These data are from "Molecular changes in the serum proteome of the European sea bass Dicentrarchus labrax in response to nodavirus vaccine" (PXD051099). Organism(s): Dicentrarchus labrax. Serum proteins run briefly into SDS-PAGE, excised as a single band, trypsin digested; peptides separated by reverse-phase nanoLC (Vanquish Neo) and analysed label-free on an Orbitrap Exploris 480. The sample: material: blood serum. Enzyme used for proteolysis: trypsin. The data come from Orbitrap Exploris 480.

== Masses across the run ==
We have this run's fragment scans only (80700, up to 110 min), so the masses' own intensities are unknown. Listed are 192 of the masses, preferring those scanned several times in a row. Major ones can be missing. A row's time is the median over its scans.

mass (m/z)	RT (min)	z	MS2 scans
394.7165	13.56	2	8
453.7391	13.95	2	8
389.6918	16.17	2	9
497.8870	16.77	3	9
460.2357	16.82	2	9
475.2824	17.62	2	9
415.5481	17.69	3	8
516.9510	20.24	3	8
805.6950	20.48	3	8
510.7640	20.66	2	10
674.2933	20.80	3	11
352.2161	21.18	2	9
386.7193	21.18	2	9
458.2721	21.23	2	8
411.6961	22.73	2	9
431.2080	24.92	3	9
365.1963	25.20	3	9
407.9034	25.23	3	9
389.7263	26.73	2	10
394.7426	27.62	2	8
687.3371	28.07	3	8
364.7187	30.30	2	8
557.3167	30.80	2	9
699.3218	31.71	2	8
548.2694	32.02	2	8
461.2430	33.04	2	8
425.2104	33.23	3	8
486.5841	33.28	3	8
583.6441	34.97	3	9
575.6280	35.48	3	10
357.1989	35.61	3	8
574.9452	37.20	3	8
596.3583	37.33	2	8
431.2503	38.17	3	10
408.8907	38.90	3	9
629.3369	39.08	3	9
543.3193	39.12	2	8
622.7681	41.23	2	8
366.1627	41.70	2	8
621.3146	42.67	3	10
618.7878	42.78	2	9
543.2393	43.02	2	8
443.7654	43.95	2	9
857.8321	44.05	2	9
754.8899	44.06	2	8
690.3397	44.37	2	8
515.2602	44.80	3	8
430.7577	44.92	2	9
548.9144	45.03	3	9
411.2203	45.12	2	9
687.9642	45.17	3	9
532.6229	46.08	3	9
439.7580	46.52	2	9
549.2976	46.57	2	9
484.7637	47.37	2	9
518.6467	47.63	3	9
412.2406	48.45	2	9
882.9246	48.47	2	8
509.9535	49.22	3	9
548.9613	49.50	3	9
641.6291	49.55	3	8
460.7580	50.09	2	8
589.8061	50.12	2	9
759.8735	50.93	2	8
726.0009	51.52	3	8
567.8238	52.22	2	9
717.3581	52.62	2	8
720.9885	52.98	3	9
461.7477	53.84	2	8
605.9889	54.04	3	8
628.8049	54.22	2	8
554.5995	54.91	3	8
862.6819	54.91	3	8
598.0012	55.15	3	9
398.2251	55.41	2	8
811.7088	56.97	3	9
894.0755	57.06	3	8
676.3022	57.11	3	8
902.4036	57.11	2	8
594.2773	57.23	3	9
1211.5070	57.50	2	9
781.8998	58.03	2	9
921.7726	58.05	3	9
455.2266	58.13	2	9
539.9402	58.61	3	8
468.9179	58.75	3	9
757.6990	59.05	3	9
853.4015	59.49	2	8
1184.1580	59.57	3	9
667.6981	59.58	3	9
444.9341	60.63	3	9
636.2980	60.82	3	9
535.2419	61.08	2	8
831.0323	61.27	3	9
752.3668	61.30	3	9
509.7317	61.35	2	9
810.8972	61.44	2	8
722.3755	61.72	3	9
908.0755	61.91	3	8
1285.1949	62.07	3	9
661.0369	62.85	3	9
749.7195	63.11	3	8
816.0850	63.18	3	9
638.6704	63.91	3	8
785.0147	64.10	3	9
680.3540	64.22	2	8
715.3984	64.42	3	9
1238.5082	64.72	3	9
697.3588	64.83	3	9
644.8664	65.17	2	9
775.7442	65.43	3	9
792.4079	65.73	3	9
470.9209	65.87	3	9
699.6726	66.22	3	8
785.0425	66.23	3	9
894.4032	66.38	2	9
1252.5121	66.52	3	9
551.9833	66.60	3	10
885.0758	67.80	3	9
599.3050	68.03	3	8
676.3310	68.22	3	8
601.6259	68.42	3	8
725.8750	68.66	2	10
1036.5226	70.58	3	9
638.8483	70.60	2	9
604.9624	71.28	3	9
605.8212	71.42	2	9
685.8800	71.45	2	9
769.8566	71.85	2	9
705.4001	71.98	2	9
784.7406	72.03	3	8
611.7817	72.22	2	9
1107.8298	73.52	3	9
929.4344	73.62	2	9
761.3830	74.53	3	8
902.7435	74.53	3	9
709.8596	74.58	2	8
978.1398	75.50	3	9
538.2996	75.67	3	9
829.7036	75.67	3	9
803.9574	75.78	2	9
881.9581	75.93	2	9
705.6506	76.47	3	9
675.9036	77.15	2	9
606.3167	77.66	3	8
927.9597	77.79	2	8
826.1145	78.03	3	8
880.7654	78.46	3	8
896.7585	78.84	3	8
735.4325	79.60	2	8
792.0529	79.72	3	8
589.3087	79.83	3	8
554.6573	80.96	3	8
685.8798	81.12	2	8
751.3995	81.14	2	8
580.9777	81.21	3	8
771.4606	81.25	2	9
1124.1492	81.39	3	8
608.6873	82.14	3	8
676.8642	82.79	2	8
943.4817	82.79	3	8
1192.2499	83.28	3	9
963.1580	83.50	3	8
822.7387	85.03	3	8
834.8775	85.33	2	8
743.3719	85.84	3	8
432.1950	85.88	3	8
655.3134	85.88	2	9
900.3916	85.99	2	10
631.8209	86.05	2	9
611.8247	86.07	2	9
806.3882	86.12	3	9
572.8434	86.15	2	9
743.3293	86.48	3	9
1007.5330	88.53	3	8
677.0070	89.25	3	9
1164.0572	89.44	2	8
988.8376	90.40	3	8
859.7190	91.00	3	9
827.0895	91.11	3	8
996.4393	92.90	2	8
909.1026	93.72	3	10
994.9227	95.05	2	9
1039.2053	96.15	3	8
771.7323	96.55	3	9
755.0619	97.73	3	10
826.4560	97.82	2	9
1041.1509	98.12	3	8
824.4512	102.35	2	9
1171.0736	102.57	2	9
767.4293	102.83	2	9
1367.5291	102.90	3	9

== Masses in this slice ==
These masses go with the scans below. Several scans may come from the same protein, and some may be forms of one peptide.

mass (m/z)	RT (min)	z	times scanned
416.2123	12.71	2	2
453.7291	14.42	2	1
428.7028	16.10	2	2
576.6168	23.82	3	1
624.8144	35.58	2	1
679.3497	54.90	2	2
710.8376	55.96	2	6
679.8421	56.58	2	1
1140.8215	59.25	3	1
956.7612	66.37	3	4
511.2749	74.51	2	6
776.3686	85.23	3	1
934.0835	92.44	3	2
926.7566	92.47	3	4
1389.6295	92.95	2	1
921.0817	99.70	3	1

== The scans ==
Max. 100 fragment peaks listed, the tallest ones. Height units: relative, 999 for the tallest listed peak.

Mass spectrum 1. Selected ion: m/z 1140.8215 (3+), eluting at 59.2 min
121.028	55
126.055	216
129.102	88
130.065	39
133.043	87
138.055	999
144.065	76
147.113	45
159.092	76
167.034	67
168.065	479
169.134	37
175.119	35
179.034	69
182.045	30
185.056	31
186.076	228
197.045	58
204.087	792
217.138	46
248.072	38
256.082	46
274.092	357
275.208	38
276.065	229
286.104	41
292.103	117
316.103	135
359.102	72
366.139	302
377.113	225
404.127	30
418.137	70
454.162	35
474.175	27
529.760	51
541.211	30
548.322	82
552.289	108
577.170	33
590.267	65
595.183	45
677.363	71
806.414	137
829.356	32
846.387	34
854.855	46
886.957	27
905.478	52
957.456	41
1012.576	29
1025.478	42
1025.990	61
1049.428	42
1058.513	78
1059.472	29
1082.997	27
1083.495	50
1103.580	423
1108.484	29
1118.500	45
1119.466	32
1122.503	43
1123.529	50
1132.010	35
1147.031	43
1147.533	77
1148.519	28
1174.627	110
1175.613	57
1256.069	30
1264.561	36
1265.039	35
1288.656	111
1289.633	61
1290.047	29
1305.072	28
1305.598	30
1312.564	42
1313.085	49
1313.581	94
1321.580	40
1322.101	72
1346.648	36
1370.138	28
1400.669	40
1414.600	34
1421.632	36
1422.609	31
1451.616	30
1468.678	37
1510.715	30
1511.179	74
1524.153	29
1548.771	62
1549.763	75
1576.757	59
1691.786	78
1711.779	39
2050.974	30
Peptide call: not identified

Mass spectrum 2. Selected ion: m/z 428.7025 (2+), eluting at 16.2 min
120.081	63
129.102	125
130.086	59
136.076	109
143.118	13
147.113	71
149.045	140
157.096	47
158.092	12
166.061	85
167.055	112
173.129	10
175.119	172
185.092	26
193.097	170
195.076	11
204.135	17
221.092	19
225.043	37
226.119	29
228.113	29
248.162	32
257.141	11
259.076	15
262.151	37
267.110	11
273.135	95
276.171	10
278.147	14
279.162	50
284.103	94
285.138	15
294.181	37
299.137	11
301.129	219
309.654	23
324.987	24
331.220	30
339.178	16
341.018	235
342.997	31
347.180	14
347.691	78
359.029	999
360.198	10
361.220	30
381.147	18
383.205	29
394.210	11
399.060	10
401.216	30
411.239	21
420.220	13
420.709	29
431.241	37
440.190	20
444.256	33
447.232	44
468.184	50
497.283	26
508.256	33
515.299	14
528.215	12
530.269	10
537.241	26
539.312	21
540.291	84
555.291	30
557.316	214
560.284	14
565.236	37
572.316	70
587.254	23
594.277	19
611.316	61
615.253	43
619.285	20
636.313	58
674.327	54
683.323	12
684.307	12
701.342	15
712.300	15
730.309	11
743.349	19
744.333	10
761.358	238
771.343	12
Peptide call: GYQM[+15.9949]VSR
How sure: 90%
Alternatives: none close
Annotation:
  136.076 imm Y
  158.092 y1-NH3
  175.119 y1
  193.097 a2
  221.092 b2
  262.151 y2
  309.654 y5-H2O 2+
  361.220 y3
  444.256 y4-CH4SO
  508.256 y4
  572.316 y5-CH4SO
  619.285 y5-NH3
  636.313 y5

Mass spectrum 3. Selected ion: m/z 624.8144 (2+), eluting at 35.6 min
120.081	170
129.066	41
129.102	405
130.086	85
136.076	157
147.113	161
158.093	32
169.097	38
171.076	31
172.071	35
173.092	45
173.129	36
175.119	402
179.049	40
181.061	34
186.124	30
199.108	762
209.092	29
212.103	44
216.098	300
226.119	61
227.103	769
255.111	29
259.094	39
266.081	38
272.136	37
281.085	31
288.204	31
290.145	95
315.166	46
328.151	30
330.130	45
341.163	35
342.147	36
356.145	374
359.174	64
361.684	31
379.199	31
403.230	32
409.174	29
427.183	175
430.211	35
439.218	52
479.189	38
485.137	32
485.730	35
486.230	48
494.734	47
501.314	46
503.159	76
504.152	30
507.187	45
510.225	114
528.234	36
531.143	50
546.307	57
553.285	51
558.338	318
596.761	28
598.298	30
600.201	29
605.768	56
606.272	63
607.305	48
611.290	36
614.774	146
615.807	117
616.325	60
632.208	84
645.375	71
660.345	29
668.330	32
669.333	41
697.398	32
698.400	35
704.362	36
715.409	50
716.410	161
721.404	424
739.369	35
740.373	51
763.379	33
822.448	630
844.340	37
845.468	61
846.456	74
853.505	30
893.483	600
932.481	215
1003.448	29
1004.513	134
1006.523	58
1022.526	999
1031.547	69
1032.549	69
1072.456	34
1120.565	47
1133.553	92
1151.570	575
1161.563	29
Peptide call: unidentified

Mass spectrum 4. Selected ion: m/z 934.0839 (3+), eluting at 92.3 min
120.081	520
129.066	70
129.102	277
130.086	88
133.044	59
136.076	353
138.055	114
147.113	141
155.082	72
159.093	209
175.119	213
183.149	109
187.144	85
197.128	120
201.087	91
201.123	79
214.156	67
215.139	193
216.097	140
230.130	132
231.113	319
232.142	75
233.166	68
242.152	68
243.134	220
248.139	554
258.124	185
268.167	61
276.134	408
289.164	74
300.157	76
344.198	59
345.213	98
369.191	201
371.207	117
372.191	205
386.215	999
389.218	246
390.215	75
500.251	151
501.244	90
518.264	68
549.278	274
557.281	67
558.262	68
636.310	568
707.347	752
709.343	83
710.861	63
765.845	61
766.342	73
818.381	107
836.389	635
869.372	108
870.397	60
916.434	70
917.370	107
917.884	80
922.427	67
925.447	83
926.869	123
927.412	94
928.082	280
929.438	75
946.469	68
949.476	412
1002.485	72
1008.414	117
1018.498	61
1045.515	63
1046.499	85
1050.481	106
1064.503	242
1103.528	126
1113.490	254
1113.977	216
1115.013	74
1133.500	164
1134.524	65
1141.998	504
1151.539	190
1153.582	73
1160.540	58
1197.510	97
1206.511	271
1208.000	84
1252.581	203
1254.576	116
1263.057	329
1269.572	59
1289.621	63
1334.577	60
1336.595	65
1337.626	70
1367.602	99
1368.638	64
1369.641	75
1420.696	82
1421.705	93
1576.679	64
Peptide call: QFLEGPLYDSNFDTSDLEASYPGGR, carrying a sodium ion in place of a proton (+21.982 Da) at an undetermined site
How sure: 90%
Alternatives: none close
Annotation:
  120.081 imm F
  136.076 imm Y
  155.082 internal GP
  175.119 y1
  201.087 internal EA
  215.139 internal LE-CO
  232.142 y2
  243.134 internal LE
  248.139 a2
  258.124 b2-H2O
  268.167 internal GPL
  276.134 b2
  289.164 y3
  300.157 internal LEG
  369.191 y4-NH3
  371.207 b3-H2O
  372.191 b3-NH3
  386.215 y4
  389.218 b3
  500.251 b4-H2O
  518.264 b4
  549.278 y5
  558.262 b5-NH3
  636.310 y6
  707.347 y7
  818.381 y8-H2O
  836.389 y8
  869.372 y16 2+
  917.884 y17-H2O 2+
  928.082 prec-H2O 3+
  949.476 y9
  1008.414 y18 2+
  1064.503 y10
  1113.490 y20 2+
  1141.998 y21 2+
  1151.539 y11
  1197.510 y22-H2O 2+
  1206.511 y22 2+
  1252.581 y12
  1263.057 y23 2+
  1336.595 y24 2+

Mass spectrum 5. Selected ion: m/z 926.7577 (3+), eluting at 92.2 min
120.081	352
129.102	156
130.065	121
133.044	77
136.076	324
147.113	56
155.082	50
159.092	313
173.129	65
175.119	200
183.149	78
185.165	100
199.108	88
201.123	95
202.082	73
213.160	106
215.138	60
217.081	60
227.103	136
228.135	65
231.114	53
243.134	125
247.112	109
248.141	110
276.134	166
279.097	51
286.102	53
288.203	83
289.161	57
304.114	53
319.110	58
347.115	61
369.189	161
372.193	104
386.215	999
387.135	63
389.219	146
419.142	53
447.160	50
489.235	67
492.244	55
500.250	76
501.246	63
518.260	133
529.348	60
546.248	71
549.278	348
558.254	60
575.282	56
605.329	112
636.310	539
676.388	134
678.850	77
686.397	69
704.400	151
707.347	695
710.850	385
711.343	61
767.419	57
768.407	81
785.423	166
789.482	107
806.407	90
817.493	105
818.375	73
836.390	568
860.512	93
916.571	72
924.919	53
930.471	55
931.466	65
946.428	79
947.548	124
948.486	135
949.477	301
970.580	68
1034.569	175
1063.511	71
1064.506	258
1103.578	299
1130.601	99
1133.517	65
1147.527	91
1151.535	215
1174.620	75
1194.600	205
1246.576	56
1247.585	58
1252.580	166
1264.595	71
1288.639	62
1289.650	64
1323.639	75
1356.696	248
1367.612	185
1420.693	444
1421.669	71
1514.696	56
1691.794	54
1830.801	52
Compared with scan 4, the neutral mass is about 21.98 Da lighter. Recurring here: scan 4's y5, y6, y7, y8, y9, y10, y11 and y12.
Peptide call: QFLEGPLYDSNFDTSDLEASYPGGR
How sure: 99%
Alternatives: none close
Annotation:
  120.081 imm F
  136.076 imm Y
  155.082 internal GP
  175.119 y1
  202.082 internal SN
  215.138 internal LE-CO
  217.081 internal DT
  243.134 internal LE
  248.141 a2
  276.134 b2
  279.097 internal YD
  286.102 internal DTS-H2O
  289.161 y3
  304.114 internal DTS
  369.189 y4-NH3
  372.193 b3-NH3
  386.215 y4
  389.219 b3
  419.142 internal DTSD
  489.235 internal PLYD
  500.250 b4-H2O
  518.260 b4
  549.278 y5
  558.254 b5-NH3
  575.282 b5
  636.310 y6
  707.347 y7
  767.419 b7-H2O
  785.423 b7
  818.375 y8-H2O
  836.390 y8
  930.471 b8-H2O
  931.466 b8-NH3
  948.486 b8
  949.477 y9
  1063.511 b9
  1064.506 y10
  1133.517 b10-NH3
  1151.535 y11
  1246.576 b11-H2O
  1247.585 b11-H2O 13C
  1252.580 y12
  1264.595 b11
  1367.612 y13
  1514.696 y14
  1830.801 y17

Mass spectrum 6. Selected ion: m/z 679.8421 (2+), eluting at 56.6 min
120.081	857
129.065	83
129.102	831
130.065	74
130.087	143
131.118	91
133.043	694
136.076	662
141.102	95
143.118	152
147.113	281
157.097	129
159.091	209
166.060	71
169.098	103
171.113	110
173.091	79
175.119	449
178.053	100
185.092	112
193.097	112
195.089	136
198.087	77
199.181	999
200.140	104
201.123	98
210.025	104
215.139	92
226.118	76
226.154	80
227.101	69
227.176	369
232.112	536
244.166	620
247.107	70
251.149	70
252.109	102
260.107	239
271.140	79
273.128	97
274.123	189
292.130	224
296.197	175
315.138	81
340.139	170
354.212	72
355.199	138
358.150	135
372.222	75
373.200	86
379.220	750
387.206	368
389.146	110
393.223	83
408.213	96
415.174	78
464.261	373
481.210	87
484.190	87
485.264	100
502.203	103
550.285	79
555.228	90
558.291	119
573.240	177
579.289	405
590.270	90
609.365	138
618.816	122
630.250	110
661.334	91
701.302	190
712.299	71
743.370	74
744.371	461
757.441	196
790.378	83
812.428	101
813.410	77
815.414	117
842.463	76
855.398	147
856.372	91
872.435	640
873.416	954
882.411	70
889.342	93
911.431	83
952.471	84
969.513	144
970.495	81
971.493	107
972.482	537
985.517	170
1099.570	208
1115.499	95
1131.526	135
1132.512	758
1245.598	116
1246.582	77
Peptide call: ILC[+57.0215]VEGQ[+0.9840]WQPK
How sure: 90%
Alternatives: none close
Annotation:
  129.102 y1-H2O
  130.087 y1-NH3
  133.043 imm C(cam)
  147.113 y1
  159.091 imm W
  199.181 a2
  226.154 y2-H2O
  227.176 b2
  244.166 y2
  354.212 y3-H2O
  355.199 y3-NH3
  372.222 y3
  387.206 b3
  744.371 y6
  855.398 y7-H2O
  856.372 y7-NH3
  873.416 y7
  972.482 y8
  1132.512 y9
  1245.598 y10

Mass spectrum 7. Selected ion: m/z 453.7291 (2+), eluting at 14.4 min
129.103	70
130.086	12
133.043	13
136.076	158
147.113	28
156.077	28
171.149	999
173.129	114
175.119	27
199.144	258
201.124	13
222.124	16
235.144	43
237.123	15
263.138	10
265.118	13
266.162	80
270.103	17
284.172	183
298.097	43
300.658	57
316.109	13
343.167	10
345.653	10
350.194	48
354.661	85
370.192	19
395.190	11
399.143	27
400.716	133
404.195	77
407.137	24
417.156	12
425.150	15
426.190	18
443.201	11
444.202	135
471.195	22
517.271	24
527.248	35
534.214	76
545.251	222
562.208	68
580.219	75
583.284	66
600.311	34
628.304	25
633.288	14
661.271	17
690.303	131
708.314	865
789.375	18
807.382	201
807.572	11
Peptide call: VVYTC[+57.0215]HK
How sure: 99%
Alternatives: none close
Annotation:
  129.103 y1-H2O
  130.086 y1-NH3
  133.043 imm C(cam)
  136.076 imm Y
  147.113 y1
  171.149 a2
  199.144 b2
  235.144 internal VY-CO
  237.123 internal YT-CO
  263.138 internal VY
  265.118 internal YT
  266.162 y2-H2O
  270.103 internal C[+57.0215]H-CO
  284.172 y2
  298.097 internal C[+57.0215]H
  345.653 y5-H2O 2+
  354.661 y5 2+
  395.190 y6-H2O 2+
  399.143 internal TC[+57.0215]H
  404.195 y6 2+
  407.137 internal YTC[+57.0215]-H2O
  425.150 internal YTC[+57.0215]
  426.190 y3-H2O
  444.202 y3
  545.251 y4
  562.208 internal YTC[+57.0215]H
  690.303 y5-H2O
  708.314 y5
  789.375 y6-H2O
  807.382 y6

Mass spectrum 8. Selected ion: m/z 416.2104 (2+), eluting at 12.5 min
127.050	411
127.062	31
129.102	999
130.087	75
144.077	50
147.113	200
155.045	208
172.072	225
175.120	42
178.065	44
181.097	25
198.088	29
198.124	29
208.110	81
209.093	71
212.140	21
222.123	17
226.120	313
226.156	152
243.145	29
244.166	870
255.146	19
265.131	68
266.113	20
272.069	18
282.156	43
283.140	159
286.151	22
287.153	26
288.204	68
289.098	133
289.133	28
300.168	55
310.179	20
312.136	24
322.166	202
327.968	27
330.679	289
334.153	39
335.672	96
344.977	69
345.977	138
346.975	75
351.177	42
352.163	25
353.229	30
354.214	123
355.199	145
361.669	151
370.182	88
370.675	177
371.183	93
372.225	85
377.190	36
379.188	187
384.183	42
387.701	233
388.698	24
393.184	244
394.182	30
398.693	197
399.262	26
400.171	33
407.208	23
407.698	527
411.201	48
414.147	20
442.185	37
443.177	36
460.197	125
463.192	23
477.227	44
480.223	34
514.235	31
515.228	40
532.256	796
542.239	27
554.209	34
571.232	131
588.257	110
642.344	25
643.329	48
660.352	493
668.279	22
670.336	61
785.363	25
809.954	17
Peptide call: GNKC[+57.0215]QPK
How sure: 99%
Alternatives: none close
Annotation:
  129.102 y1-H2O
  130.087 y1-NH3
  144.077 a2
  147.113 y1
  155.045 b2-NH3
  172.072 b2
  198.124 internal QP-CO
  226.120 internal QP
  226.156 y2-H2O
  243.145 internal NK
  244.166 y2
  282.156 b3-H2O
  283.140 b3-NH3
  289.098 internal C[+57.0215]Q
  289.133 internal KC[+57.0215]
  300.168 b3
  322.166 y5-NH3 2+
  330.679 y5 2+
  334.153 b6-H2O 2+
  354.214 y3-H2O
  355.199 y3-NH3
  372.225 y3
  379.188 y6-NH3 2+
  387.701 y6 2+
  407.208 prec-H2O 2+
  407.698 prec-NH3 2+
  442.185 b4-H2O
  460.197 b4
  515.228 y4-NH3
  532.256 y4
  571.232 b5-NH3
  588.257 b5
  643.329 y5-NH3
  660.352 y5
  668.279 b6-NH3

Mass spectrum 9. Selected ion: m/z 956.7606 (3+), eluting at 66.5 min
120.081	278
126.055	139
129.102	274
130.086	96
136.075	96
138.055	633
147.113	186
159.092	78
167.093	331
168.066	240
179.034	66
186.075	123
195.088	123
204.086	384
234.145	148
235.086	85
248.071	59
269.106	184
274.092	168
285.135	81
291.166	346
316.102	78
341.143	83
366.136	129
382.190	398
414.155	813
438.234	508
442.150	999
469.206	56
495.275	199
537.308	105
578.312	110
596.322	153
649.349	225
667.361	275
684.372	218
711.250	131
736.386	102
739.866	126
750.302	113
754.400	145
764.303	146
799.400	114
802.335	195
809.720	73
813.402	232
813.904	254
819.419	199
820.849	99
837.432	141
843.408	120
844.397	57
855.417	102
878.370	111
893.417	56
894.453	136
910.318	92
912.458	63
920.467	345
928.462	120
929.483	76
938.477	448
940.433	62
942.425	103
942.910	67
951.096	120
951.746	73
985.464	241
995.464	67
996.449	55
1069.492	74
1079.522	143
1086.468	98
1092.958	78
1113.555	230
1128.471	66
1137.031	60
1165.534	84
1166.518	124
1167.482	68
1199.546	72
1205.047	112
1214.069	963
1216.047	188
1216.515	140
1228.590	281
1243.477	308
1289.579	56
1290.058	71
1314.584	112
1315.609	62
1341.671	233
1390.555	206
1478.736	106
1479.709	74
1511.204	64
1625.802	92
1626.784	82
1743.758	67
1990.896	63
Peptide call: SC[+57.0215]GHPGDAQFADFHLDKGEDFVFGSK
How sure: 99%
Alternatives: none close
Annotation:
  120.081 imm F
  129.102 y1-H2O
  130.086 y1-NH3
  147.113 y1
  167.093 internal GH-CO
  195.088 internal GH
  234.145 y2
  248.071 b2
  285.135 internal FH
  291.166 y3
  341.143 internal PGDA
  414.155 a4
  438.234 y4
  442.150 b4
  469.206 internal PGDAQ
  537.308 y5
  684.372 y6
  711.250 b7
  739.866 y13 2+
  764.303 b14 2+
  799.400 y7
  813.402 y14 2+
  813.904 y14 2+ 13C
  820.849 b15 2+
  878.370 b16 2+
  942.425 b17 2+
  951.096 prec-NH3 3+
  985.464 y9
  1079.522 y19 2+
  1092.958 b20 2+
  1113.555 y10
  1128.471 b11
  1137.031 y20 2+
  1165.534 y21 2+
  1205.047 y22-H2O 2+
  1214.069 y22 2+
  1216.047 b22 2+
  1228.590 y11
  1243.477 b12
  1289.579 b23 2+
  1341.671 y12
  1390.555 b13
  1478.736 y13
  1625.802 y14

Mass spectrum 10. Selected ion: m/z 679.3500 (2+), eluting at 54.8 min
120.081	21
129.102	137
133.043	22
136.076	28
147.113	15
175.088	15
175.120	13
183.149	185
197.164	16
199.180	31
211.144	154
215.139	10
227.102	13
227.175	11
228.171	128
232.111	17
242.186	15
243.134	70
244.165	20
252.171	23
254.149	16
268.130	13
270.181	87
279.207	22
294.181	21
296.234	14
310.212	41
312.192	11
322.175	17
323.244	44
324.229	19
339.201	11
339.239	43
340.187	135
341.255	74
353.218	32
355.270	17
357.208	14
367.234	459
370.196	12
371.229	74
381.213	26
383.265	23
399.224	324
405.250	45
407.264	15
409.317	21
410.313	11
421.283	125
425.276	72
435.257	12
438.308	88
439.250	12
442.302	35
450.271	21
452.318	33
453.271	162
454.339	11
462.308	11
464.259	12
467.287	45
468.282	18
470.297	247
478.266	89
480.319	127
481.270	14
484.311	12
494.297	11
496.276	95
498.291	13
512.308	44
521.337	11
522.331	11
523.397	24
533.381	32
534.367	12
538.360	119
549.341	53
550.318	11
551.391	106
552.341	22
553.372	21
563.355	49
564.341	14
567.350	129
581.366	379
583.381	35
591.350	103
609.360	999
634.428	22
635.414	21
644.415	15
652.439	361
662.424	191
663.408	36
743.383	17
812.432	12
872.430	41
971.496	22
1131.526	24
Compared with scan 6, the neutral mass is about 0.98 Da lighter. The peaks in common include that scan's b2, y1 and y2. Moved by the same mass: scan 6's y6 to 743.383, y7 to 872.430, y8 to 971.496, y9 to 1131.526.
Peptide call: ILC[+57.0215]VEGQWQPK
How sure: 90%
Alternatives: none close
Annotation:
  129.102 y1-H2O
  133.043 imm C(cam)
  147.113 y1
  199.180 a2
  227.175 b2
  244.165 y2
  743.383 y6
  872.430 y7
  971.496 y8
  1131.526 y9

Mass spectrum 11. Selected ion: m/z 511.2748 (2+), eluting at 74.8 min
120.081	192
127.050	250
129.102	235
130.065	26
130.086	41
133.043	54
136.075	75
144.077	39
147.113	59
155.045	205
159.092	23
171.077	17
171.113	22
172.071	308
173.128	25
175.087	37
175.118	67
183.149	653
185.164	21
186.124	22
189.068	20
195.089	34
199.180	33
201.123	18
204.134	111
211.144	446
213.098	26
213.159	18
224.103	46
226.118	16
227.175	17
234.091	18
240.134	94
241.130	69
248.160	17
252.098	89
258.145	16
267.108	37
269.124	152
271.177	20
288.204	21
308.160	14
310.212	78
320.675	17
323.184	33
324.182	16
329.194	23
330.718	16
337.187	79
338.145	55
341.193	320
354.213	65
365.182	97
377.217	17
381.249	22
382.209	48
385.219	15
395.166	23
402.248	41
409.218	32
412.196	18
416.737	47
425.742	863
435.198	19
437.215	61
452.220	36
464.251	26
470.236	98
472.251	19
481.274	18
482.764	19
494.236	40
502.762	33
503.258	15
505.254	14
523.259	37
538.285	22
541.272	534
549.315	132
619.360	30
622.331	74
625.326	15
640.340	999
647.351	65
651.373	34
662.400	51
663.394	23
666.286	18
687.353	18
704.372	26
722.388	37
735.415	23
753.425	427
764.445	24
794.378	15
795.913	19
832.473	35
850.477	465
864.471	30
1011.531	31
Peptide call: not identified

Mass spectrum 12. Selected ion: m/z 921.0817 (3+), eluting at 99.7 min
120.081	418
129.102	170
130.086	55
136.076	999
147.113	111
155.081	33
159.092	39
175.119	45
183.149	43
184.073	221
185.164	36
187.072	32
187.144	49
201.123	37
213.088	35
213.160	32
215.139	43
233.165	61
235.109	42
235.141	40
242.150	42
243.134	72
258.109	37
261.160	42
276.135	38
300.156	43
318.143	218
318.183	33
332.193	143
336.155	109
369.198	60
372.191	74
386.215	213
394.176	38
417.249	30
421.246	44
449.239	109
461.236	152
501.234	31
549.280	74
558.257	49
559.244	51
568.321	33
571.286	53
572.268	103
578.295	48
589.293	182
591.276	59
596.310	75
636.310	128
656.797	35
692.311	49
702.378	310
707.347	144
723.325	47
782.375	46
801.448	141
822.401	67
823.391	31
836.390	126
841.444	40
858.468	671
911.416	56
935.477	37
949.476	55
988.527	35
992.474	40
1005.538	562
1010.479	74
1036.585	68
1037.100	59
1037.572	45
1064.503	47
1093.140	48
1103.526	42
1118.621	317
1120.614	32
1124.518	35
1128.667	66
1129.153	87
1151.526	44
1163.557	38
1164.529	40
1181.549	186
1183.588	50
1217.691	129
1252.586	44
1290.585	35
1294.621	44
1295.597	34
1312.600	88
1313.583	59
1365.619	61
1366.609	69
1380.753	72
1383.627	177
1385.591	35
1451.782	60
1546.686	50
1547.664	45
Compared with scan 5, this peptide measures about 17.03 Da lighter. The peaks in common include that scan's y5, y6, y7, y8, y9, y10, y11 and y12. Shifted by that mass: scan 5's b3 to 372.191, b4 to 501.234, b5 to 558.257.
Peptide call: [-17.0265]-QFLEGPLYDSNFDTSDLEASYPGGR
How sure: 99%
Alternatives: none close
Annotation:
  120.081 imm F
  136.076 imm Y
  175.119 y1
  300.156 internal LEG
  318.143 internal YPG
  372.191 b3
  386.215 y4
  501.234 b4
  549.280 y5
  558.257 b5
  636.310 y6
  707.347 y7
  836.390 y8
  949.476 y9
  1064.503 y10
  1151.526 y11
  1252.586 y12

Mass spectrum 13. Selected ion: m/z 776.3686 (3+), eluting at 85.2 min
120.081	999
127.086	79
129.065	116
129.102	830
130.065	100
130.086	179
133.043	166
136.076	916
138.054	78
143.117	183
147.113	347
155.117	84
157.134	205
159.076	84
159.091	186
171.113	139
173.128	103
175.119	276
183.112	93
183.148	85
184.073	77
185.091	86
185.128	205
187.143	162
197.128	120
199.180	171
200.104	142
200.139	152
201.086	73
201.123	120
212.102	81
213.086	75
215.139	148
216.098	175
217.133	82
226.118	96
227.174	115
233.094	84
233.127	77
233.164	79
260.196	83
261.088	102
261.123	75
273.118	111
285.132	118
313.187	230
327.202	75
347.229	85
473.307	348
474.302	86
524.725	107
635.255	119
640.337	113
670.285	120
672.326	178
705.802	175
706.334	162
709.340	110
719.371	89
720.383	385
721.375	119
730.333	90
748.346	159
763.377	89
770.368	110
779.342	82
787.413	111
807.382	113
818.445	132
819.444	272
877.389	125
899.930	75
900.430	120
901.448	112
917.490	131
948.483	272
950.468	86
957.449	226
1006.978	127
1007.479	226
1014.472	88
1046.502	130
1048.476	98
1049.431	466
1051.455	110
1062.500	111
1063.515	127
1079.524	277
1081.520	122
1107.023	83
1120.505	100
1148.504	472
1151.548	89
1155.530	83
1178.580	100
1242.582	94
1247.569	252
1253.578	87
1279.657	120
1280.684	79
Peptide call: none found

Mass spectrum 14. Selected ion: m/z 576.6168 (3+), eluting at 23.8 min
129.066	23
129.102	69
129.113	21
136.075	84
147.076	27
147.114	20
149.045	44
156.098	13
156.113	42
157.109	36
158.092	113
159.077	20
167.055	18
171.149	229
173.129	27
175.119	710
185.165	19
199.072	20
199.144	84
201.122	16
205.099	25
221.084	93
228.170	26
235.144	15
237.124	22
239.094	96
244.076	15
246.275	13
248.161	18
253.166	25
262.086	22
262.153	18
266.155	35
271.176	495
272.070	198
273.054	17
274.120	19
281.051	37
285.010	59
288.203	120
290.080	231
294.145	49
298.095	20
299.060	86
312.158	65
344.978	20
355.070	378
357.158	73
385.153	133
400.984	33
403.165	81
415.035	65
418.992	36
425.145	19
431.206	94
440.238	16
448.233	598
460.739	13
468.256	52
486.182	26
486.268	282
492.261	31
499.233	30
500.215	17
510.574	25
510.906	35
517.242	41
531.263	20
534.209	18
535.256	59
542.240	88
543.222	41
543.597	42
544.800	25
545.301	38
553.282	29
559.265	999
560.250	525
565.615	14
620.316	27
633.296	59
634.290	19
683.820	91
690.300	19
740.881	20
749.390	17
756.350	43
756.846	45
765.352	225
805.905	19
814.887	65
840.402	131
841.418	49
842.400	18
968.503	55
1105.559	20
Relative to scan 7, the neutral mass is about 821.38 Da heavier. Recurring here: scan 7's b2. Moved by the same mass, divided by the ion's charge: that scan's y1 to 968.503 (y8 here), y2 to 1105.559 (y9 here), y5 2+ to 765.352 (y12 2+ here), y6 2+ to 814.887 (y13 2+ here).
Peptide call: VVYTC[+57.0215]HKGYQMVSR
How sure: 99%
Alternatives: none close
Annotation:
  129.113 imm R
  136.075 imm Y
  157.109 y1-H2O
  158.092 y1-NH3
  171.149 a2
  175.119 y1
  199.144 b2
  262.153 y2
  425.145 internal YTC[+57.0215]
  492.261 y4
  510.574 y12 3+
  510.906 y12 3+ 13C
  543.597 y13 3+
  553.282 y9 2+
  620.316 y5
  633.296 y10 2+
  683.820 y11 2+
  756.350 y12-H2O 2+
  756.846 y12-NH3 2+
  765.352 y12 2+
  814.887 y13 2+
  840.402 y7
  968.503 y8
  1105.559 y9

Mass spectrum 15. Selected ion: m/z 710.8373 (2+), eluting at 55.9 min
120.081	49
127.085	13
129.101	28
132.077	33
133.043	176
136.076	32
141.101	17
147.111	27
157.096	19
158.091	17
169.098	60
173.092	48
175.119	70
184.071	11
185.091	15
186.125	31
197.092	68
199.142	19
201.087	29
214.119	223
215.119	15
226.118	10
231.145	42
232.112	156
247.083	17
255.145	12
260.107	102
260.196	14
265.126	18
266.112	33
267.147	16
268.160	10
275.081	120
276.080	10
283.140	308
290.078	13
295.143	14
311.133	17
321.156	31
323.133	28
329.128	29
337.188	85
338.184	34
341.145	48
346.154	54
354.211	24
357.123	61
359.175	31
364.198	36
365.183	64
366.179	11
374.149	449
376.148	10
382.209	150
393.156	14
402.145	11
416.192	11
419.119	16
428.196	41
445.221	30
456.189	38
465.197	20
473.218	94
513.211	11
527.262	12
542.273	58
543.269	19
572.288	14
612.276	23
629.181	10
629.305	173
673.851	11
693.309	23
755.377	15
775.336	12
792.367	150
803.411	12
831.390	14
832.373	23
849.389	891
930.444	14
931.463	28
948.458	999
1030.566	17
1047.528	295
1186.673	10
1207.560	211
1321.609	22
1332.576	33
Peptide call: VNC[+57.0215]VVGYSGFYR
How sure: 99%
Alternatives: none close
Annotation:
  120.081 imm F
  129.101 internal VG-CO
  133.043 imm C(cam)
  136.076 imm Y
  157.096 internal VG
  158.091 y1-NH3
  175.119 y1
  186.125 a2
  197.092 b2-NH3
  214.119 b2
  232.112 internal C[+57.0215]V-CO
  260.107 internal C[+57.0215]V
  275.081 internal NC[+57.0215]
  321.156 y2-NH3
  338.184 y2
  346.154 a3
  357.123 b3-NH3
  359.175 internal C[+57.0215]VV
  374.149 b3
  416.192 y7-H2O 2+
  445.221 a4
  456.189 b4-NH3
  473.218 b4
  542.273 y4
  572.288 b5
  612.276 b6-NH3
  629.305 b6
  792.367 b7
  849.389 y7
  930.444 y8-H2O
  948.458 y8
  1047.528 y9
  1207.560 y10
  1321.609 y11

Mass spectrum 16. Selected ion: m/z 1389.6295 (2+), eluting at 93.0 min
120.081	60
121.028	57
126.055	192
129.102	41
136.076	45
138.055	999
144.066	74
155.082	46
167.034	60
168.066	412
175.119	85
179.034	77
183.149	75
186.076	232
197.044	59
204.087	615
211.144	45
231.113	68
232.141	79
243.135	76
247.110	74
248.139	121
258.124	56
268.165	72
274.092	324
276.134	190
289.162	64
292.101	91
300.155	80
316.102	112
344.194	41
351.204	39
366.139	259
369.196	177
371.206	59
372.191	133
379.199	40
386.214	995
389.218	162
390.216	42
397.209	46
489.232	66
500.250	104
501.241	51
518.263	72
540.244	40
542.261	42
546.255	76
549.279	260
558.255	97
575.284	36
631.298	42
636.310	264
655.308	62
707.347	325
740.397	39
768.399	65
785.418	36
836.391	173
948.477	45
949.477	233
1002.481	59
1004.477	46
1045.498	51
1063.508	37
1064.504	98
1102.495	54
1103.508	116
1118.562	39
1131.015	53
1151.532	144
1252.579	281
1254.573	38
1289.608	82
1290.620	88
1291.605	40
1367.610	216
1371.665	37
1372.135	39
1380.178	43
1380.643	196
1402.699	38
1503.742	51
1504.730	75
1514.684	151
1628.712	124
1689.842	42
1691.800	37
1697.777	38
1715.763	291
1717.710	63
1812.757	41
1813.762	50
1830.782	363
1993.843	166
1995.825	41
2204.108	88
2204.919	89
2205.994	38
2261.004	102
The same neutral mass as scan 5, in a different charge state. Shared peaks include scan 5's y8, y9, y10, y11, y12, y13, y14 and y17.
Peptide call: QFLEGPLYDSNFDTSDLEASYPGGR
How sure: 99%
Alternatives: none close
Annotation:
  120.081 imm F
  136.076 imm Y
  155.082 internal GP
  175.119 y1
  183.149 internal PL-CO
  211.144 internal PL
  232.141 y2
  243.135 internal LE
  248.139 a2
  258.124 b2-H2O
  268.165 internal GPL
  276.134 b2
  289.162 y3
  300.155 internal LEG
  371.206 b3-H2O
  372.191 b3-NH3
  386.214 y4
  389.218 b3
  397.209 internal LEGP
  489.232 internal PLYD
  500.250 b4-H2O
  501.241 b4-NH3
  518.263 b4
  549.279 y5
  558.255 b5-NH3
  575.284 b5
  636.310 y6
  655.308 b6-NH3
  707.347 y7
  768.399 b7-NH3
  785.418 b7
  836.391 y8
  948.477 b8
  949.477 y9
  1045.498 b9-H2O
  1063.508 b9
  1064.504 y10
  1102.495 y20 2+
  1131.015 y21 2+
  1151.532 y11
  1252.579 y12
  1367.610 y13
  1380.643 prec-H2O 2+
  1514.684 y14
  1628.712 y15
  1715.763 y16
  1812.757 b16-NH3
  1813.762 y17-NH3
  1830.782 y17
  1993.843 y18
  2261.004 y21

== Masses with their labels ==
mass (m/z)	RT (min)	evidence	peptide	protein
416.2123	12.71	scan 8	GNKC[+57.0215]QPK	Sushi domain-containing protein (A0A8C4NNZ1)
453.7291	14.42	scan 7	VVYTC[+57.0215]HK	Sushi domain-containing protein (A0A8C4NNZ1)
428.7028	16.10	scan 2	GYQM[+15.9949]VSR	Sushi domain-containing protein (A0A8C4NNZ1)
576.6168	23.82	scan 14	VVYTC[+57.0215]HKGYQMVSR	Sushi domain-containing protein (A0A8C4NNZ1)
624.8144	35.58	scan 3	unknown	-
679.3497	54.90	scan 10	ILC[+57.0215]VEGQWQPK	Sushi domain-containing protein (A0A8C4NNZ1)
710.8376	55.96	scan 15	VNC[+57.0215]VVGYSGFYR	Sushi domain-containing protein (A0A8C4NNZ1)
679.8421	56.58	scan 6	ILC[+57.0215]VEGQ[+0.9840]WQPK	Sushi domain-containing protein (A0A8C4NNZ1)
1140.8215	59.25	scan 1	unknown	-
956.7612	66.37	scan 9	SC[+57.0215]GHPGDAQFADFHLDKGEDFVFGSK	Sushi domain-containing protein (A0A8C4NNZ1)
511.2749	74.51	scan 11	unknown	-
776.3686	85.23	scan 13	unknown	-
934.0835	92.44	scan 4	QFLEGPLYDSNFDTSDLEASYPGGR, carrying a sodium ion in place of a proton (+21.982 Da) at an undetermined site	Sushi domain-containing protein (A0A8C4NNZ1)
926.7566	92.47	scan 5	QFLEGPLYDSNFDTSDLEASYPGGR	Sushi domain-containing protein (A0A8C4NNZ1)
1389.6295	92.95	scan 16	QFLEGPLYDSNFDTSDLEASYPGGR	Sushi domain-containing protein (A0A8C4NNZ1)
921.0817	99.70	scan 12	[-17.0265]-QFLEGPLYDSNFDTSDLEASYPGGR	Sushi domain-containing protein (A0A8C4NNZ1)

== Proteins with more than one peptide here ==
- Scans 2, 4, 5, 6, 7, 8, 9, 10, 12, 14, 15 and 16: 8 peptides of Sushi domain-containing protein (A0A8C4NNZ1). These scans cover residues 29-53 and 57-126 of its 1129 residues.